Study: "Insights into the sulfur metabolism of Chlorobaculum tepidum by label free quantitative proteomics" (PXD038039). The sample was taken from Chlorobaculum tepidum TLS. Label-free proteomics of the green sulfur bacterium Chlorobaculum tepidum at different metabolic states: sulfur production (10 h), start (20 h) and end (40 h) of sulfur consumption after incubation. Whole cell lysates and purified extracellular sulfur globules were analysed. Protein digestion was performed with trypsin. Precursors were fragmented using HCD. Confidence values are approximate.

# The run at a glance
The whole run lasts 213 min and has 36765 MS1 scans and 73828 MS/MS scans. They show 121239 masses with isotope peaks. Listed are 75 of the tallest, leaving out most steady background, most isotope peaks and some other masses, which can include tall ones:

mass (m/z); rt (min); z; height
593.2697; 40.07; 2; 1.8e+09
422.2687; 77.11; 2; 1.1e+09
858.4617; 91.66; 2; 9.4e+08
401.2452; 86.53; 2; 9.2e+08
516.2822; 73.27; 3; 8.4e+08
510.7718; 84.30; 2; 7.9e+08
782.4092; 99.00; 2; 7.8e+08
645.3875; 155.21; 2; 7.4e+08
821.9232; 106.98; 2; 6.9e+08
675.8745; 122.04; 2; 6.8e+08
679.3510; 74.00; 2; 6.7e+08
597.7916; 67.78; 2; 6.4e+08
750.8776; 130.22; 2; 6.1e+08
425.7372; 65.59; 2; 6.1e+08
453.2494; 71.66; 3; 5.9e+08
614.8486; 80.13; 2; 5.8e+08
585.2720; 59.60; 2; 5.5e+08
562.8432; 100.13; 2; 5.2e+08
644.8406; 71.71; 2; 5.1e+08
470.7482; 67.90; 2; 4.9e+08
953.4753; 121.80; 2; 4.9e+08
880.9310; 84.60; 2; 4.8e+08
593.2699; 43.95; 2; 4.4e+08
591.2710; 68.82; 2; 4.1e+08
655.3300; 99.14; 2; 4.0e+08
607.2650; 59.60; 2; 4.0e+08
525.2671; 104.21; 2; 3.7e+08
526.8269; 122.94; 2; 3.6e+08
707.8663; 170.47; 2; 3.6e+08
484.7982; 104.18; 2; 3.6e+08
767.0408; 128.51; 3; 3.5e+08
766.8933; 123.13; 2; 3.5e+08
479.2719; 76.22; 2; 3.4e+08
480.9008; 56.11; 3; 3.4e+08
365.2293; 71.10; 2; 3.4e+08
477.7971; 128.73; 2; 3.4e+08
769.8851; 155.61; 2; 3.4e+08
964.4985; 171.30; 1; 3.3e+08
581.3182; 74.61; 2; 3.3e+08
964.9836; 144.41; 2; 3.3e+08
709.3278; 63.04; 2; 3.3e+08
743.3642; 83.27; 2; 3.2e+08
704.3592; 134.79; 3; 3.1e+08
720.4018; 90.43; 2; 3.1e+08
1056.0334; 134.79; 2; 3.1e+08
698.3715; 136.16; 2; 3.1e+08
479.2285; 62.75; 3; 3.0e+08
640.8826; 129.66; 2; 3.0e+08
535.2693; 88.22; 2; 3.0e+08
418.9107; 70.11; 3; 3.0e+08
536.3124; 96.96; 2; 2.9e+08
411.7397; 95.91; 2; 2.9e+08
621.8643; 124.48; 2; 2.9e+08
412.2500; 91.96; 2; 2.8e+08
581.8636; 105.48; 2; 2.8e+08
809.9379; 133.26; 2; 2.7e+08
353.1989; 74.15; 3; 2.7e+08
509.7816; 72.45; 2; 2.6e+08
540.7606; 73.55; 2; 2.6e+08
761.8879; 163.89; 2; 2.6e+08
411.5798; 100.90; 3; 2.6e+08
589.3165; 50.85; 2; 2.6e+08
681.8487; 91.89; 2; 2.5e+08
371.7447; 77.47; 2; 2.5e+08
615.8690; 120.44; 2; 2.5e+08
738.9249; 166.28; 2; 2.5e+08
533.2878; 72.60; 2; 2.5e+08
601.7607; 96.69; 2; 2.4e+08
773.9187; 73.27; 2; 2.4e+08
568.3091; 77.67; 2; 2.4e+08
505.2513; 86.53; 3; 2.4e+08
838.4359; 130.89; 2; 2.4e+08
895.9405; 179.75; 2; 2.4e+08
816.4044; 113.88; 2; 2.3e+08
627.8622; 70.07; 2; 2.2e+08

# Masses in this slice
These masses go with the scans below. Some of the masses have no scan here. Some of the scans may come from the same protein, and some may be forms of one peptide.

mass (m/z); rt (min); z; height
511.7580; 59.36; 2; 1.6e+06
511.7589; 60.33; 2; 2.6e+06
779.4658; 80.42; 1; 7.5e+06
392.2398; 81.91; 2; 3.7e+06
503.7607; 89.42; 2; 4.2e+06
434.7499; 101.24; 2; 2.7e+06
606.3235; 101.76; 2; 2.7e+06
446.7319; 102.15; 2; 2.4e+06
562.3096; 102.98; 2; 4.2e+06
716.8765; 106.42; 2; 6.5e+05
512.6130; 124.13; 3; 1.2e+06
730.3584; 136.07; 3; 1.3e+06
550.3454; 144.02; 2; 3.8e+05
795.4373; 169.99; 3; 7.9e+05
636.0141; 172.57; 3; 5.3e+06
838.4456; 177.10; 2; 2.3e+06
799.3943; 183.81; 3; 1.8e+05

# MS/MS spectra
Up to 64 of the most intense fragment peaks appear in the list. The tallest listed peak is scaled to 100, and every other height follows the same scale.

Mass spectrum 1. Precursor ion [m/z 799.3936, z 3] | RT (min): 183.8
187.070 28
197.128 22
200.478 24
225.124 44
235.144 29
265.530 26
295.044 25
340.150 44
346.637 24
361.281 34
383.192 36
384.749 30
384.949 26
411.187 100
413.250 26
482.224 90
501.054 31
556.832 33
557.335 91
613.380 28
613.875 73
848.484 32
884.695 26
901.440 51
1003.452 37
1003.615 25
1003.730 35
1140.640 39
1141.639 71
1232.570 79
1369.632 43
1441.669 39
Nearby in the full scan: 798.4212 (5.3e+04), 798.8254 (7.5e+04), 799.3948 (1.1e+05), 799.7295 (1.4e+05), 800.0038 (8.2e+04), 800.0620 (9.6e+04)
Match: [Gln->pyro-Glu]-QLDAALVYVAHGNDFFSSGVFR (highly likely, 90%)
From: Cobalt chelatase CbiK, putative (CT0389, Q8KFD8)
Assignments: a2 = 197.13 | b2 = 225.12 | b3 = 340.15 | a4 = 383.19 | b4 = 411.19 | b5 = 482.22 | y16++ = 901.44 | y11 = 1232.57 | y12 = 1369.63

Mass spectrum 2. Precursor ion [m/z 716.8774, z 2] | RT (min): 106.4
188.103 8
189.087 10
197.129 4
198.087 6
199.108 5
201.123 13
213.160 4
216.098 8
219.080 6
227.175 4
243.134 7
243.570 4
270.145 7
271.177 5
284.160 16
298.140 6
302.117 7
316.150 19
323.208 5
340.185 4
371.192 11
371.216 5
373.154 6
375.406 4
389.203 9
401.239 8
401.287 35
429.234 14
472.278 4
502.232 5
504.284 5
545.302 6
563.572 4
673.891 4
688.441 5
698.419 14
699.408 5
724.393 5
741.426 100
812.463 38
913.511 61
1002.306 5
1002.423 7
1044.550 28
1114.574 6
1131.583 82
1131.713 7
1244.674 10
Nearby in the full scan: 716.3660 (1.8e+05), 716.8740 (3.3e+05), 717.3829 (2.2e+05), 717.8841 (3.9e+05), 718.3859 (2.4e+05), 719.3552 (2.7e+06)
Match: TSISMTAPVLQER (almost certain, 99%)
From: Lipoprotein, putative (CT1119, Q8KDD5)
Assignments: b2 = 189.09 | int(PV) = 197.13 | int(SI) = 201.12 | int(VL) = 213.16 | int(SM) = 219.08 | int(TAP) = 270.15 | b3-H2O = 284.16 | b4-H2O = 371.19 | y6++ = 371.22 | b4 = 389.20 | b5-H2O = 502.23 | y4 = 545.30 | y6-NH3 = 724.39 | y6 = 741.43 | y7 = 812.46 | y8 = 913.51 | y9 = 1044.55 | y10 = 1131.58 | y11 = 1244.67

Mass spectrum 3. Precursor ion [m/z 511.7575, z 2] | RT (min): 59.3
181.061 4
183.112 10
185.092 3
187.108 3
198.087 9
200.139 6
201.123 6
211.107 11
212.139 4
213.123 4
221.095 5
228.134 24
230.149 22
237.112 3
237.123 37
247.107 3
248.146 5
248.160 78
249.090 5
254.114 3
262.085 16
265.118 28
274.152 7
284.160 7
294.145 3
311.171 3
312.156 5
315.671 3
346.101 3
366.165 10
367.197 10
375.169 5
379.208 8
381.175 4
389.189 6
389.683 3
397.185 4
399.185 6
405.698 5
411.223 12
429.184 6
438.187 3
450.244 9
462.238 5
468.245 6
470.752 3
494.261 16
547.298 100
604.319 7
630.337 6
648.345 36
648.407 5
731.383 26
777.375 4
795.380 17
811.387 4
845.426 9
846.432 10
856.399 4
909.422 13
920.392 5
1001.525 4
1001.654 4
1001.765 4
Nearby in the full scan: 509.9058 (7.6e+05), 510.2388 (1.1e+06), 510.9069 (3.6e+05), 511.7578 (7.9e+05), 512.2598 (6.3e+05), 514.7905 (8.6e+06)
Match: INM[Oxidation]TPAGFR (almost certain, 99%)
From: 4-diphosphocytidyl-2-C-methyl-D-erythritol kinase (ispE, Q8KCC7)
Assignments: a2 = 200.14 | b2-NH3 = 211.11 | b2 = 228.13 | y5++ = 274.15 | b3-CH4SO = 311.17 | y6-H2O++ = 315.67 | b3 = 375.17 | y3 = 379.21 | y7-H2O++ = 389.19 | y7-NH3++ = 389.68 | y4 = 450.24 | y5 = 547.30 | y6-H2O = 630.34 | y6 = 648.35 | y7-CH4SO = 731.38 | y7-H2O = 777.38 | y7 = 795.38 | y8-CH4SO = 845.43 | y8-CH4SO 13C = 846.43 | y8 = 909.42

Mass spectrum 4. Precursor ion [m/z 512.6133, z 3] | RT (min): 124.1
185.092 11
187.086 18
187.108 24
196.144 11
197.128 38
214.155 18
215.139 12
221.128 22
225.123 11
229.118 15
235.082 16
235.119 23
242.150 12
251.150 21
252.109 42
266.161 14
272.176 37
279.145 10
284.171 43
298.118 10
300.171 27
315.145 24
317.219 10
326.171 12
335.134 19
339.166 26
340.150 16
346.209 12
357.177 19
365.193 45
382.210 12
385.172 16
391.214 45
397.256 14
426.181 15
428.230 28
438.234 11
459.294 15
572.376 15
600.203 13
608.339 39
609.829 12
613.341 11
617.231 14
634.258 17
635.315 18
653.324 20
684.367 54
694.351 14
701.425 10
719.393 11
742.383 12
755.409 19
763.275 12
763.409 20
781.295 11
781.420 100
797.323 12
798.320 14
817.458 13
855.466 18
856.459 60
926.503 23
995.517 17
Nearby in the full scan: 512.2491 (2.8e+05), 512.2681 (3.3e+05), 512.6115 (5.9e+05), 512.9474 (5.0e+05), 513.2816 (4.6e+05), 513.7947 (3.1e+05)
Match: LWQIDVPSAELHK (almost certain, 99%)
From: 4-diphosphocytidyl-2-C-methyl-D-erythritol kinase (ispE, Q8KCC7)
Assignments: y2-H2O = 266.16 | a2 = 272.18 | y2 = 284.17 | b2 = 300.17 | int(QID) = 357.18 | y7-H2O++ = 382.21 | int(PSAE) = 385.17 | y7++ = 391.21 | y3 = 397.26 | b3 = 428.23 | y11-H2O++ = 609.83 | int(PSAELH) = 635.32 | y6 = 684.37 | b6 = 755.41 | y7-H2O = 763.41 | y7 = 781.42 | y9 = 995.52

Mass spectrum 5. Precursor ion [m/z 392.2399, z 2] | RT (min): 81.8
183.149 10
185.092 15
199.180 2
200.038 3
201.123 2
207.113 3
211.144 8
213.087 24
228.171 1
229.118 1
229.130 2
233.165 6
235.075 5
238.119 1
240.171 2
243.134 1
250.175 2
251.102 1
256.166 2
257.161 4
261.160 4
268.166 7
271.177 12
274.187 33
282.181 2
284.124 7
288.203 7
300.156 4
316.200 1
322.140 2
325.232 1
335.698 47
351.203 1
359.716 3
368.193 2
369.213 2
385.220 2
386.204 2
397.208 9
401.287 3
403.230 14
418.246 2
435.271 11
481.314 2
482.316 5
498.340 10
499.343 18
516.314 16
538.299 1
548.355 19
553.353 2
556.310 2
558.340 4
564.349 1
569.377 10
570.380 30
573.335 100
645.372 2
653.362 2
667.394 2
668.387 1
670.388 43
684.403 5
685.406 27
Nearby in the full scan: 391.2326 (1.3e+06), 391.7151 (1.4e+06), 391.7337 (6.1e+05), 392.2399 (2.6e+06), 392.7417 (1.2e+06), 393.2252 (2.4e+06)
Match: IPGIEVR (almost certain, 99%)
From: Cobalt chelatase CbiK, putative (CT0389, Q8KFD8)
Assignments: a2 = 183.15 | int(EV-CO) = 201.12 | b2 = 211.14 | int(EV) = 229.12 | a3 = 240.17 | int(IE) = 243.13 | y2-NH3 = 257.16 | b3 = 268.17 | y2 = 274.19 | int(GIE) = 300.16 | y6++ = 335.70 | y3-H2O = 385.22 | y3-NH3 = 386.20 | int(PGIE) = 397.21 | y3 = 403.23 | y4 = 516.31 | y5-NH3 = 556.31 | y5 = 573.34 | y6-NH3 = 653.36 | y6 = 670.39

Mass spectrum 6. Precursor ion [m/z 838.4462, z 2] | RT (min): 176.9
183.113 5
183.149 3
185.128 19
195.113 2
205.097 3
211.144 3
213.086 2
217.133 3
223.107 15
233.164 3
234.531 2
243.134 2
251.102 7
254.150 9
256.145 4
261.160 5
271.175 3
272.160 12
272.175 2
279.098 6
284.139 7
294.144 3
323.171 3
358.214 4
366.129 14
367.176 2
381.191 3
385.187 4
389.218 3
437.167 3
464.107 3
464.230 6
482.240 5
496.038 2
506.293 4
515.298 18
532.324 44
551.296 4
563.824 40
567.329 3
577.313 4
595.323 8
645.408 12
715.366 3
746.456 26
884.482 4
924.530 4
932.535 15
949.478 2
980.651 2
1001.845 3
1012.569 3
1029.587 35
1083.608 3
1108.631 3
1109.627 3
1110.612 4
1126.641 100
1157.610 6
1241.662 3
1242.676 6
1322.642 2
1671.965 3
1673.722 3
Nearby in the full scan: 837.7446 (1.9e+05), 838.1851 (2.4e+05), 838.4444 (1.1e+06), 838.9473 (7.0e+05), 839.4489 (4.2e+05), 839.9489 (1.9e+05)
Match: LASYDPPWTIPFLR (almost certain, 99%)
From: Lipoprotein, putative (CT1119, Q8KDD5)
Assignments: int(IP-CO) = 183.15 | b2 = 185.13 | int(PP) = 195.11 | int(IP) = 211.14 | int(DP) = 213.09 | int(SY-CO) = 223.11 | int(FL-CO) = 233.16 | int(SY) = 251.10 | b3-H2O = 254.15 | int(PW-CO) = 256.15 | int(FL) = 261.16 | y2-NH3 = 271.18 | b3 = 272.16 | int(YD) = 279.10 | int(PW) = 284.14 | int(IPF) = 358.21 | int(SYD) = 366.13 | int(PWT-H2O) = 367.18 | int(PPW) = 381.19 | int(PWT) = 385.19 | int(ASYD) = 437.17 | int(PPWT) = 482.24 | y8-H2O++ = 506.29 | y8++ = 515.30 | y4 = 532.32 | y9++ = 563.82 | int(PPWTI) = 595.32 | y5 = 645.41 | y6 = 746.46 | y7 = 932.54 | y8-NH3 = 1012.57 | y8 = 1029.59 | y9-H2O = 1108.63 | y9-H2O 13C = 1109.63 | y9 = 1126.64 | y10 = 1241.66

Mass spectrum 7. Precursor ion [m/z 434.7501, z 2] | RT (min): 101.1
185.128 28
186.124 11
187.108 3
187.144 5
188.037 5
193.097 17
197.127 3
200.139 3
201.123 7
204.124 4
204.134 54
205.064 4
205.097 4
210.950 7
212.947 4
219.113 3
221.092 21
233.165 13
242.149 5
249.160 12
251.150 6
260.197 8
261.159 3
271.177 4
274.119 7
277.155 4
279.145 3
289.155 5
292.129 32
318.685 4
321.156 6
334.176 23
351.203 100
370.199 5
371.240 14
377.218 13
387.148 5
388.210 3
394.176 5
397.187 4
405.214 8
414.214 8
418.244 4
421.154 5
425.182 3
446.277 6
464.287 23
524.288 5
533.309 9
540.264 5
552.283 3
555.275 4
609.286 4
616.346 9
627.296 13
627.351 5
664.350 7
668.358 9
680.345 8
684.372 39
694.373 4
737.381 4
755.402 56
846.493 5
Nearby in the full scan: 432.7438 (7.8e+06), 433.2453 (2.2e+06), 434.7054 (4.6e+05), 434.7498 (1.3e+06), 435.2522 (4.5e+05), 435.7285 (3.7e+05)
Match: LAGYIFGK (almost certain, 99%)
From: Lipoprotein, putative (CT1119, Q8KDD5)
Assignments: b2 = 185.13 | y2-H2O = 186.12 | y2-NH3 = 187.11 | int(GY-CO) = 193.10 | y2 = 204.13 | int(FG) = 205.10 | int(GY) = 221.09 | int(IF-CO) = 233.17 | b3 = 242.15 | int(YI-CO) = 249.16 | int(IF) = 261.16 | int(YI) = 277.16 | int(AGY) = 292.13 | y3-NH3 = 334.18 | y3 = 351.20 | a4 = 377.22 | b4 = 405.21 | y4-H2O = 446.28 | y4 = 464.29 | y5 = 627.35 | y6 = 684.37 | y7 = 755.40

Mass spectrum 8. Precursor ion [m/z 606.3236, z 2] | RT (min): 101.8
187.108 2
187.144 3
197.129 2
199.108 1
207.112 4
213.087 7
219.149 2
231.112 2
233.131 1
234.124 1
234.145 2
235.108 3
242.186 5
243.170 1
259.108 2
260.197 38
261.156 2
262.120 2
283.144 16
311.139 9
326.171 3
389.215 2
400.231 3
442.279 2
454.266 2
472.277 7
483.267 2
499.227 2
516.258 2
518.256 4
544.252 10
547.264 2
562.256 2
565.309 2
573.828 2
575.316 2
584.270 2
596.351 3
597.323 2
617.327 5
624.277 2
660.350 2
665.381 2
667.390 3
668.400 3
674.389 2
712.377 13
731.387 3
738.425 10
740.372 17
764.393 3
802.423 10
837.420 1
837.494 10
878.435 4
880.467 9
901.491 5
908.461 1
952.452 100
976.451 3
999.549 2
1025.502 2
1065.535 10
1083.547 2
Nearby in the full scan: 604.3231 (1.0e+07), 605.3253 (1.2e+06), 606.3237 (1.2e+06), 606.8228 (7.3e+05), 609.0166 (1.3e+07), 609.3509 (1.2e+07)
Match: [Gln->pyro-Glu]-QFERPVPDLK (almost certain, 99%)
From: 4-diphosphocytidyl-2-C-methyl-D-erythritol kinase (ispE, Q8KCC7)
Assignments: int(PV) = 197.13 | int(PD) = 213.09 | a2 = 231.11 | y2-H2O = 242.19 | y2-NH3 = 243.17 | b2 = 259.11 | y2 = 260.20 | int(PDL) = 326.17 | y4-H2O = 454.27 | y4 = 472.28 | a4 = 516.26 | b4 = 544.25 | precursor-H2O++ = 597.32 | b5-NH3 = 624.28 | y6 = 668.40 | a6 = 712.38 | b6 = 740.37 | b7 = 837.42 | b8 = 952.45 | b9 = 1065.54
Probably mixed in: VSFNFVEQGGK/2 at m/z 606.31, with b2 = 187.11 | y3 = 261.16 | y4 = 389.22 | y5 = 518.26 | y6 = 617.33 | y7 = 764.39 | y8 = 878.44 | y9 = 1025.50

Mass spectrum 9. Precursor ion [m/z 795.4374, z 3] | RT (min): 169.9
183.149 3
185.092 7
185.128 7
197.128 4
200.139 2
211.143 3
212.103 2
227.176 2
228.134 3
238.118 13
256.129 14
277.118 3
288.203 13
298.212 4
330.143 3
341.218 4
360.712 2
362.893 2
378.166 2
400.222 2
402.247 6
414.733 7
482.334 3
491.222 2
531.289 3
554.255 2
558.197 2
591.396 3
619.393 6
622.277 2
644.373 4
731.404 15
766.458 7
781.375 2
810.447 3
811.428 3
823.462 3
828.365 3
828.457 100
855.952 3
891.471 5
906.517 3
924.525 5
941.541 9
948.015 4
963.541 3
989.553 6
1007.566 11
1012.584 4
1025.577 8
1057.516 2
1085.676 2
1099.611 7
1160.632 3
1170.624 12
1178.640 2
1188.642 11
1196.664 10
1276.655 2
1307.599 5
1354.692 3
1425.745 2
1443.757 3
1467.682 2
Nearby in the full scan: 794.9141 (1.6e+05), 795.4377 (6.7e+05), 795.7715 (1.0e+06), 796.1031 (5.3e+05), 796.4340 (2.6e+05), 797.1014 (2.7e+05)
Match: AILLAHFGTTYPSALPSLENIR (almost certain, 99%)
From: Cobalt chelatase CbiK, putative (CT0389, Q8KFD8)
Assignments: int(LP-CO) = 183.15 | int(PS) = 185.09 | b2 = 185.13 | int(NI-CO) = 200.14 | int(LP) = 211.14 | int(IL) = 227.18 | int(NI) = 228.13 | int(PSA-H2O) = 238.12 | int(PSA) = 256.13 | y2 = 288.20 | b3 = 298.21 | y3 = 402.25 | y7++ = 414.73 | b5 = 482.33 | y4 = 531.29 | a6 = 591.40 | b6 = 619.39 | y5 = 644.37 | y6 = 731.40 | b7 = 766.46 | y7-H2O = 810.45 | y7-NH3 = 811.43 | y7 = 828.46 | b9-H2O = 906.52 | b9 = 924.53 | y8 = 941.54 | b10-H2O = 1007.57 | y9 = 1012.58 | b10 = 1025.58 | y10 = 1099.61 | b11-H2O = 1170.62 | b11 = 1188.64 | y11 = 1196.66 | b14-H2O = 1425.75 | b14 = 1443.76

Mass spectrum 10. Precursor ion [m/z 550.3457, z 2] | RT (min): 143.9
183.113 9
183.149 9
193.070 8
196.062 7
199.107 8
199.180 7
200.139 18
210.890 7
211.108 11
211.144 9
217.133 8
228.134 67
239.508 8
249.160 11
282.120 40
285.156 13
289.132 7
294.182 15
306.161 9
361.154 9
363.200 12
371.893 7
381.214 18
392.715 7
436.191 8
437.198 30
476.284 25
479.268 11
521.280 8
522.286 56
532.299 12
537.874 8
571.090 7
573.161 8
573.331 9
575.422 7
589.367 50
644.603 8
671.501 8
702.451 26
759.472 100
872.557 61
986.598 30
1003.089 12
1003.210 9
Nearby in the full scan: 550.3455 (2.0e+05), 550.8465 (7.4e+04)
Match: INLGLLITSR (almost certain, 99%)
From: 4-diphosphocytidyl-2-C-methyl-D-erythritol kinase (ispE, Q8KCC7)
Assignments: a2 = 200.14 | b2-NH3 = 211.11 | b2 = 228.13 | int(NLG) = 285.16 | y3 = 363.20 | b4-NH3 = 381.21 | y4 = 476.28 | y5 = 589.37 | y6 = 702.45 | y7 = 759.47 | y8 = 872.56 | y9 = 986.60

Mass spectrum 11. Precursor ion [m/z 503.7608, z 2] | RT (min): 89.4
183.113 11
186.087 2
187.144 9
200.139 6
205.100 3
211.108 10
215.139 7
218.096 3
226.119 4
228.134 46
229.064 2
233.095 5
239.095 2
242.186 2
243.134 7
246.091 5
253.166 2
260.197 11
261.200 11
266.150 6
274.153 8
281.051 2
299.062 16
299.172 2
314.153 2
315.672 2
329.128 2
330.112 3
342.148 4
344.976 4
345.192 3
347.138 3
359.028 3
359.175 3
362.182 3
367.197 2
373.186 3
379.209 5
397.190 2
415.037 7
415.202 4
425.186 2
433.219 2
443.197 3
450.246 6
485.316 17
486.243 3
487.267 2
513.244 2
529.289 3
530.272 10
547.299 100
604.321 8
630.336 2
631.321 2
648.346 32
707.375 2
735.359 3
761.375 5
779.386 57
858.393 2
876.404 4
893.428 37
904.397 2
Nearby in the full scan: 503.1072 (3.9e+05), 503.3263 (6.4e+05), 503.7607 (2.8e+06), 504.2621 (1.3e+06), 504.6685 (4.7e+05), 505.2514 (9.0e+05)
Relative to scan 3, this peptide measures about 15.99 Da lighter. The peaks in common include scan 3's b2, y3, y4, y5, y5++ and y6. Shifted by that mass: scan 3's b3 to 359.18, y7 to 779.39, y8 to 893.43.
Match: INMTPAGFR (almost certain, 99%)
From: 4-diphosphocytidyl-2-C-methyl-D-erythritol kinase (ispE, Q8KCC7)
Assignments: a2 = 200.14 | int(MT-CO) = 205.10 | b2-NH3 = 211.11 | int(NM-CO) = 218.10 | int(PAG) = 226.12 | b2 = 228.13 | int(MT) = 233.10 | int(NM) = 246.09 | y5++ = 274.15 | y6-H2O++ = 315.67 | int(NMT-H2O) = 329.13 | b3-NH3 = 342.15 | int(NMT) = 347.14 | b3 = 359.18 | y3-NH3 = 362.18 | int(PAGF) = 373.19 | y3 = 379.21 | y4-NH3 = 433.22 | b4-NH3 = 443.20 | y4 = 450.25 | y5-NH3 = 530.27 | y5 = 547.30 | y6-H2O = 630.34 | y6-NH3 = 631.32 | y6 = 648.35 | y7-H2O = 761.38 | y7 = 779.39 | y8-NH3 = 876.40 | y8 = 893.43

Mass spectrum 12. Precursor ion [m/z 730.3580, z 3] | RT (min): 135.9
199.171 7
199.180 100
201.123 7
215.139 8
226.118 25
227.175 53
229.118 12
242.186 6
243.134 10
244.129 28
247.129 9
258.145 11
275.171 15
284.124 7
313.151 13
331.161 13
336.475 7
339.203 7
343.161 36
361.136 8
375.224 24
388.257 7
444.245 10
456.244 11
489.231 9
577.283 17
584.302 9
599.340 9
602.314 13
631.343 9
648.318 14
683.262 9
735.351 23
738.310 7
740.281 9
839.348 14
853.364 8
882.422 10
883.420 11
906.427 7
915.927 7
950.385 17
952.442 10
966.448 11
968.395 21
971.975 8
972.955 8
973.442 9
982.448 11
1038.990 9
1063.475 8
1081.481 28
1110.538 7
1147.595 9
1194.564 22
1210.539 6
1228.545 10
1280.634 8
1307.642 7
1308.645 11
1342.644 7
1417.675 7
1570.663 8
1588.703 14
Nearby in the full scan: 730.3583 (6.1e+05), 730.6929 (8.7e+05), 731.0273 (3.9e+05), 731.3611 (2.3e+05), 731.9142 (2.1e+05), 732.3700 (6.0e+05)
Match: ILETAEDHGIDLFSASDKID (almost certain, 99%)
From: Cobalt chelatase CbiK, putative (CT0389, Q8KFD8)
Assignments: a2 = 199.18 | b2 = 227.18 | y2-H2O = 229.12 | y2 = 247.13 | int(SDK-H2O) = 313.15 | int(SDK) = 331.16 | int(SASD) = 361.14 | y3 = 375.22 | int(SDKI) = 444.25 | y5 = 577.28 | y6 = 648.32 | y7 = 735.35 | y8 = 882.42 | b9 = 966.45 | b18++ = 971.98 | y18-H2O++ = 972.96 | y18-NH3++ = 973.44 | y10 = 1110.54 | b11 = 1194.56 | y12 = 1280.63 | b12 = 1307.64 | b12 13C = 1308.65

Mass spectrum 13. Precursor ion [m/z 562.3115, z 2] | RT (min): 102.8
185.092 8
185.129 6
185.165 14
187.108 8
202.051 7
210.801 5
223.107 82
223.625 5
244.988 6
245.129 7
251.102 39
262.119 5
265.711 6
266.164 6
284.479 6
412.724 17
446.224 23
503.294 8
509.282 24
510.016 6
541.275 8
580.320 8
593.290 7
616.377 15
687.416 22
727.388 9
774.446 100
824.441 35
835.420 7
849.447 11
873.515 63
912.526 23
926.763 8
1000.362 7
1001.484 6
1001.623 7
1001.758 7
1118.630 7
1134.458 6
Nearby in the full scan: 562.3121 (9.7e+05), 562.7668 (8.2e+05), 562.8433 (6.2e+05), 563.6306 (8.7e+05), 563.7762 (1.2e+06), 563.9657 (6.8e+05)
Match: SYVSALQSIR (almost certain, 99%)
From: Cobalt chelatase CbiK, putative (CT0389, Q8KFD8)
Assignments: int(AL) = 185.13 | int(VS) = 187.11 | a2 = 223.11 | b2 = 251.10 | y4 = 503.29 | y5 = 616.38 | y6 = 687.42 | y7 = 774.45 | y8 = 873.52

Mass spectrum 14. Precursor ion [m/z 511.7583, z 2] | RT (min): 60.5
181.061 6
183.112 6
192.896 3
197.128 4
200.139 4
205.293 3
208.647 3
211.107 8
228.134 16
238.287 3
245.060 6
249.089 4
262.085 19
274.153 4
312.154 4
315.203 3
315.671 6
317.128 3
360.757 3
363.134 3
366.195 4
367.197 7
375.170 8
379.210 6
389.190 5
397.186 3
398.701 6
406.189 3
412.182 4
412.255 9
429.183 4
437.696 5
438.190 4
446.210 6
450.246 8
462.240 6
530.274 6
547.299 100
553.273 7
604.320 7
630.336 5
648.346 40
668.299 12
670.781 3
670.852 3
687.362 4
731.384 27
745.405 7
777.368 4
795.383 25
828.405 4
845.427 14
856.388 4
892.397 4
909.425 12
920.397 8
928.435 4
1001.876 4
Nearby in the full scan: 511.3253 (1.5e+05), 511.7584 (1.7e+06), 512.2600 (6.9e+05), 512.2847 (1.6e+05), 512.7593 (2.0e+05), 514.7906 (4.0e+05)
Same precursor as scan 3. Recurring here: that scan's b3, y3, y4, y5, y5++, y6, y7 and y8.
Match: INM[Oxidation]TPAGFR (almost certain, 99%)
From: 4-diphosphocytidyl-2-C-methyl-D-erythritol kinase (ispE, Q8KCC7)
Assignments: a2 = 200.14 | b2-NH3 = 211.11 | b2 = 228.13 | int(M[Oxidation]T) = 249.09 | int(NM[Oxidation]) = 262.09 | y5++ = 274.15 | y6-H2O++ = 315.67 | int(NM[Oxidation]T) = 363.13 | b3 = 375.17 | y3 = 379.21 | y7-H2O++ = 389.19 | y8-H2O++ = 446.21 | y4 = 450.25 | y5-NH3 = 530.27 | y5 = 547.30 | y6-H2O = 630.34 | y6 = 648.35 | y7-CH4SO = 731.38 | y7-H2O = 777.37 | y7 = 795.38 | y8-CH4SO = 845.43 | y8-NH3 = 892.40 | y8 = 909.43

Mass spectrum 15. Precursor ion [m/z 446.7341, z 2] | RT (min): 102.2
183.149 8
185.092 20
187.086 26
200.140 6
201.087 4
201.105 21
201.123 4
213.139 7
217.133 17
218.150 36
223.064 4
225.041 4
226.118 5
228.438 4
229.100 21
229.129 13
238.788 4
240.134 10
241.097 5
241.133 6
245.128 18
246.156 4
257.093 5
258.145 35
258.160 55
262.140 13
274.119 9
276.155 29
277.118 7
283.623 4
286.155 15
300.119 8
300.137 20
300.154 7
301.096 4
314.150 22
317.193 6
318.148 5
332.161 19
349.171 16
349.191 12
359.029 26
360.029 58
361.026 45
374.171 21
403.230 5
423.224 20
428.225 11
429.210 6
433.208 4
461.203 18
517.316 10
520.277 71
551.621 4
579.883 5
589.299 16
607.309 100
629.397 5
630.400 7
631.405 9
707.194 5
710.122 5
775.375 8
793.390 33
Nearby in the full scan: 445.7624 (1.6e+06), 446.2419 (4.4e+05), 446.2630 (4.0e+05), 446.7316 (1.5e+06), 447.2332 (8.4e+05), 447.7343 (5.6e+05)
Match: VWSPFEK (highly likely, 90%)
From: Cobalt chelatase CbiK, putative (CT0389, Q8KFD8)
Assignments: y2-H2O = 258.15 | a2 = 258.16 | y2 = 276.16 | b2 = 286.16 | int(SPF-H2O) = 314.15 | int(SPF) = 332.16 | int(PFE) = 374.17 | y3 = 423.22 | int(SPFE) = 461.20 | y4 = 520.28 | y5-H2O = 589.30 | y5 = 607.31 | y6-H2O = 775.38 | y6 = 793.39

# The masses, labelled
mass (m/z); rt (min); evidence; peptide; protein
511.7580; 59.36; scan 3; INM[Oxidation]TPAGFR; ispE
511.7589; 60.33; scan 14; INM[Oxidation]TPAGFR; ispE
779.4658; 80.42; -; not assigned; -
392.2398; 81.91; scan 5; IPGIEVR; Cobalt chelatase CbiK, putative (Q8KFD8)
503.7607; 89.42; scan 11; INMTPAGFR; ispE
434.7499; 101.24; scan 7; LAGYIFGK; Lipoprotein, putative (Q8KDD5)
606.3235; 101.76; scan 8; [Gln->pyro-Glu]-QFERPVPDLK; ispE
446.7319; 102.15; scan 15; VWSPFEK; Cobalt chelatase CbiK, putative (Q8KFD8)
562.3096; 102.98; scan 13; SYVSALQSIR; Cobalt chelatase CbiK, putative (Q8KFD8)
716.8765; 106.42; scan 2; TSISMTAPVLQER; Lipoprotein, putative (Q8KDD5)
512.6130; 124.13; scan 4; LWQIDVPSAELHK; ispE
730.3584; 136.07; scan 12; ILETAEDHGIDLFSASDKID; Cobalt chelatase CbiK, putative (Q8KFD8)
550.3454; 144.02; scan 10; INLGLLITSR; ispE
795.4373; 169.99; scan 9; AILLAHFGTTYPSALPSLENIR; Cobalt chelatase CbiK, putative (Q8KFD8)
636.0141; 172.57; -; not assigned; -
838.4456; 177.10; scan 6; LASYDPPWTIPFLR; Lipoprotein, putative (Q8KDD5)
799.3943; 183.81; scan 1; [Gln->pyro-Glu]-QLDAALVYVAHGNDFFSSGVFR; Cobalt chelatase CbiK, putative (Q8KFD8)

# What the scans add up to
- Scans 1, 5, 9, 12, 13 and 15: 6 peptides of Cobalt chelatase CbiK, putative (CT0389, Q8KFD8). These scans cover residues 14-35, 42-48, 118-127, 132-138, 175-196 and 294-313 of its 313 residues.
- Scans 2, 6 and 7: 3 peptides of Lipoprotein, putative (CT1119, Q8KDD5). These scans cover residues 69-76, 81-93 and 184-197 of its 215 residues.
- Scans 3, 4, 8, 10, 11 and 14: 4 peptides of 4-diphosphocytidyl-2-C-methyl-D-erythritol kinase (ispE, Q8KCC7). These scans cover residues 12-21, 115-127, 187-196 and 276-284 of its 286 residues.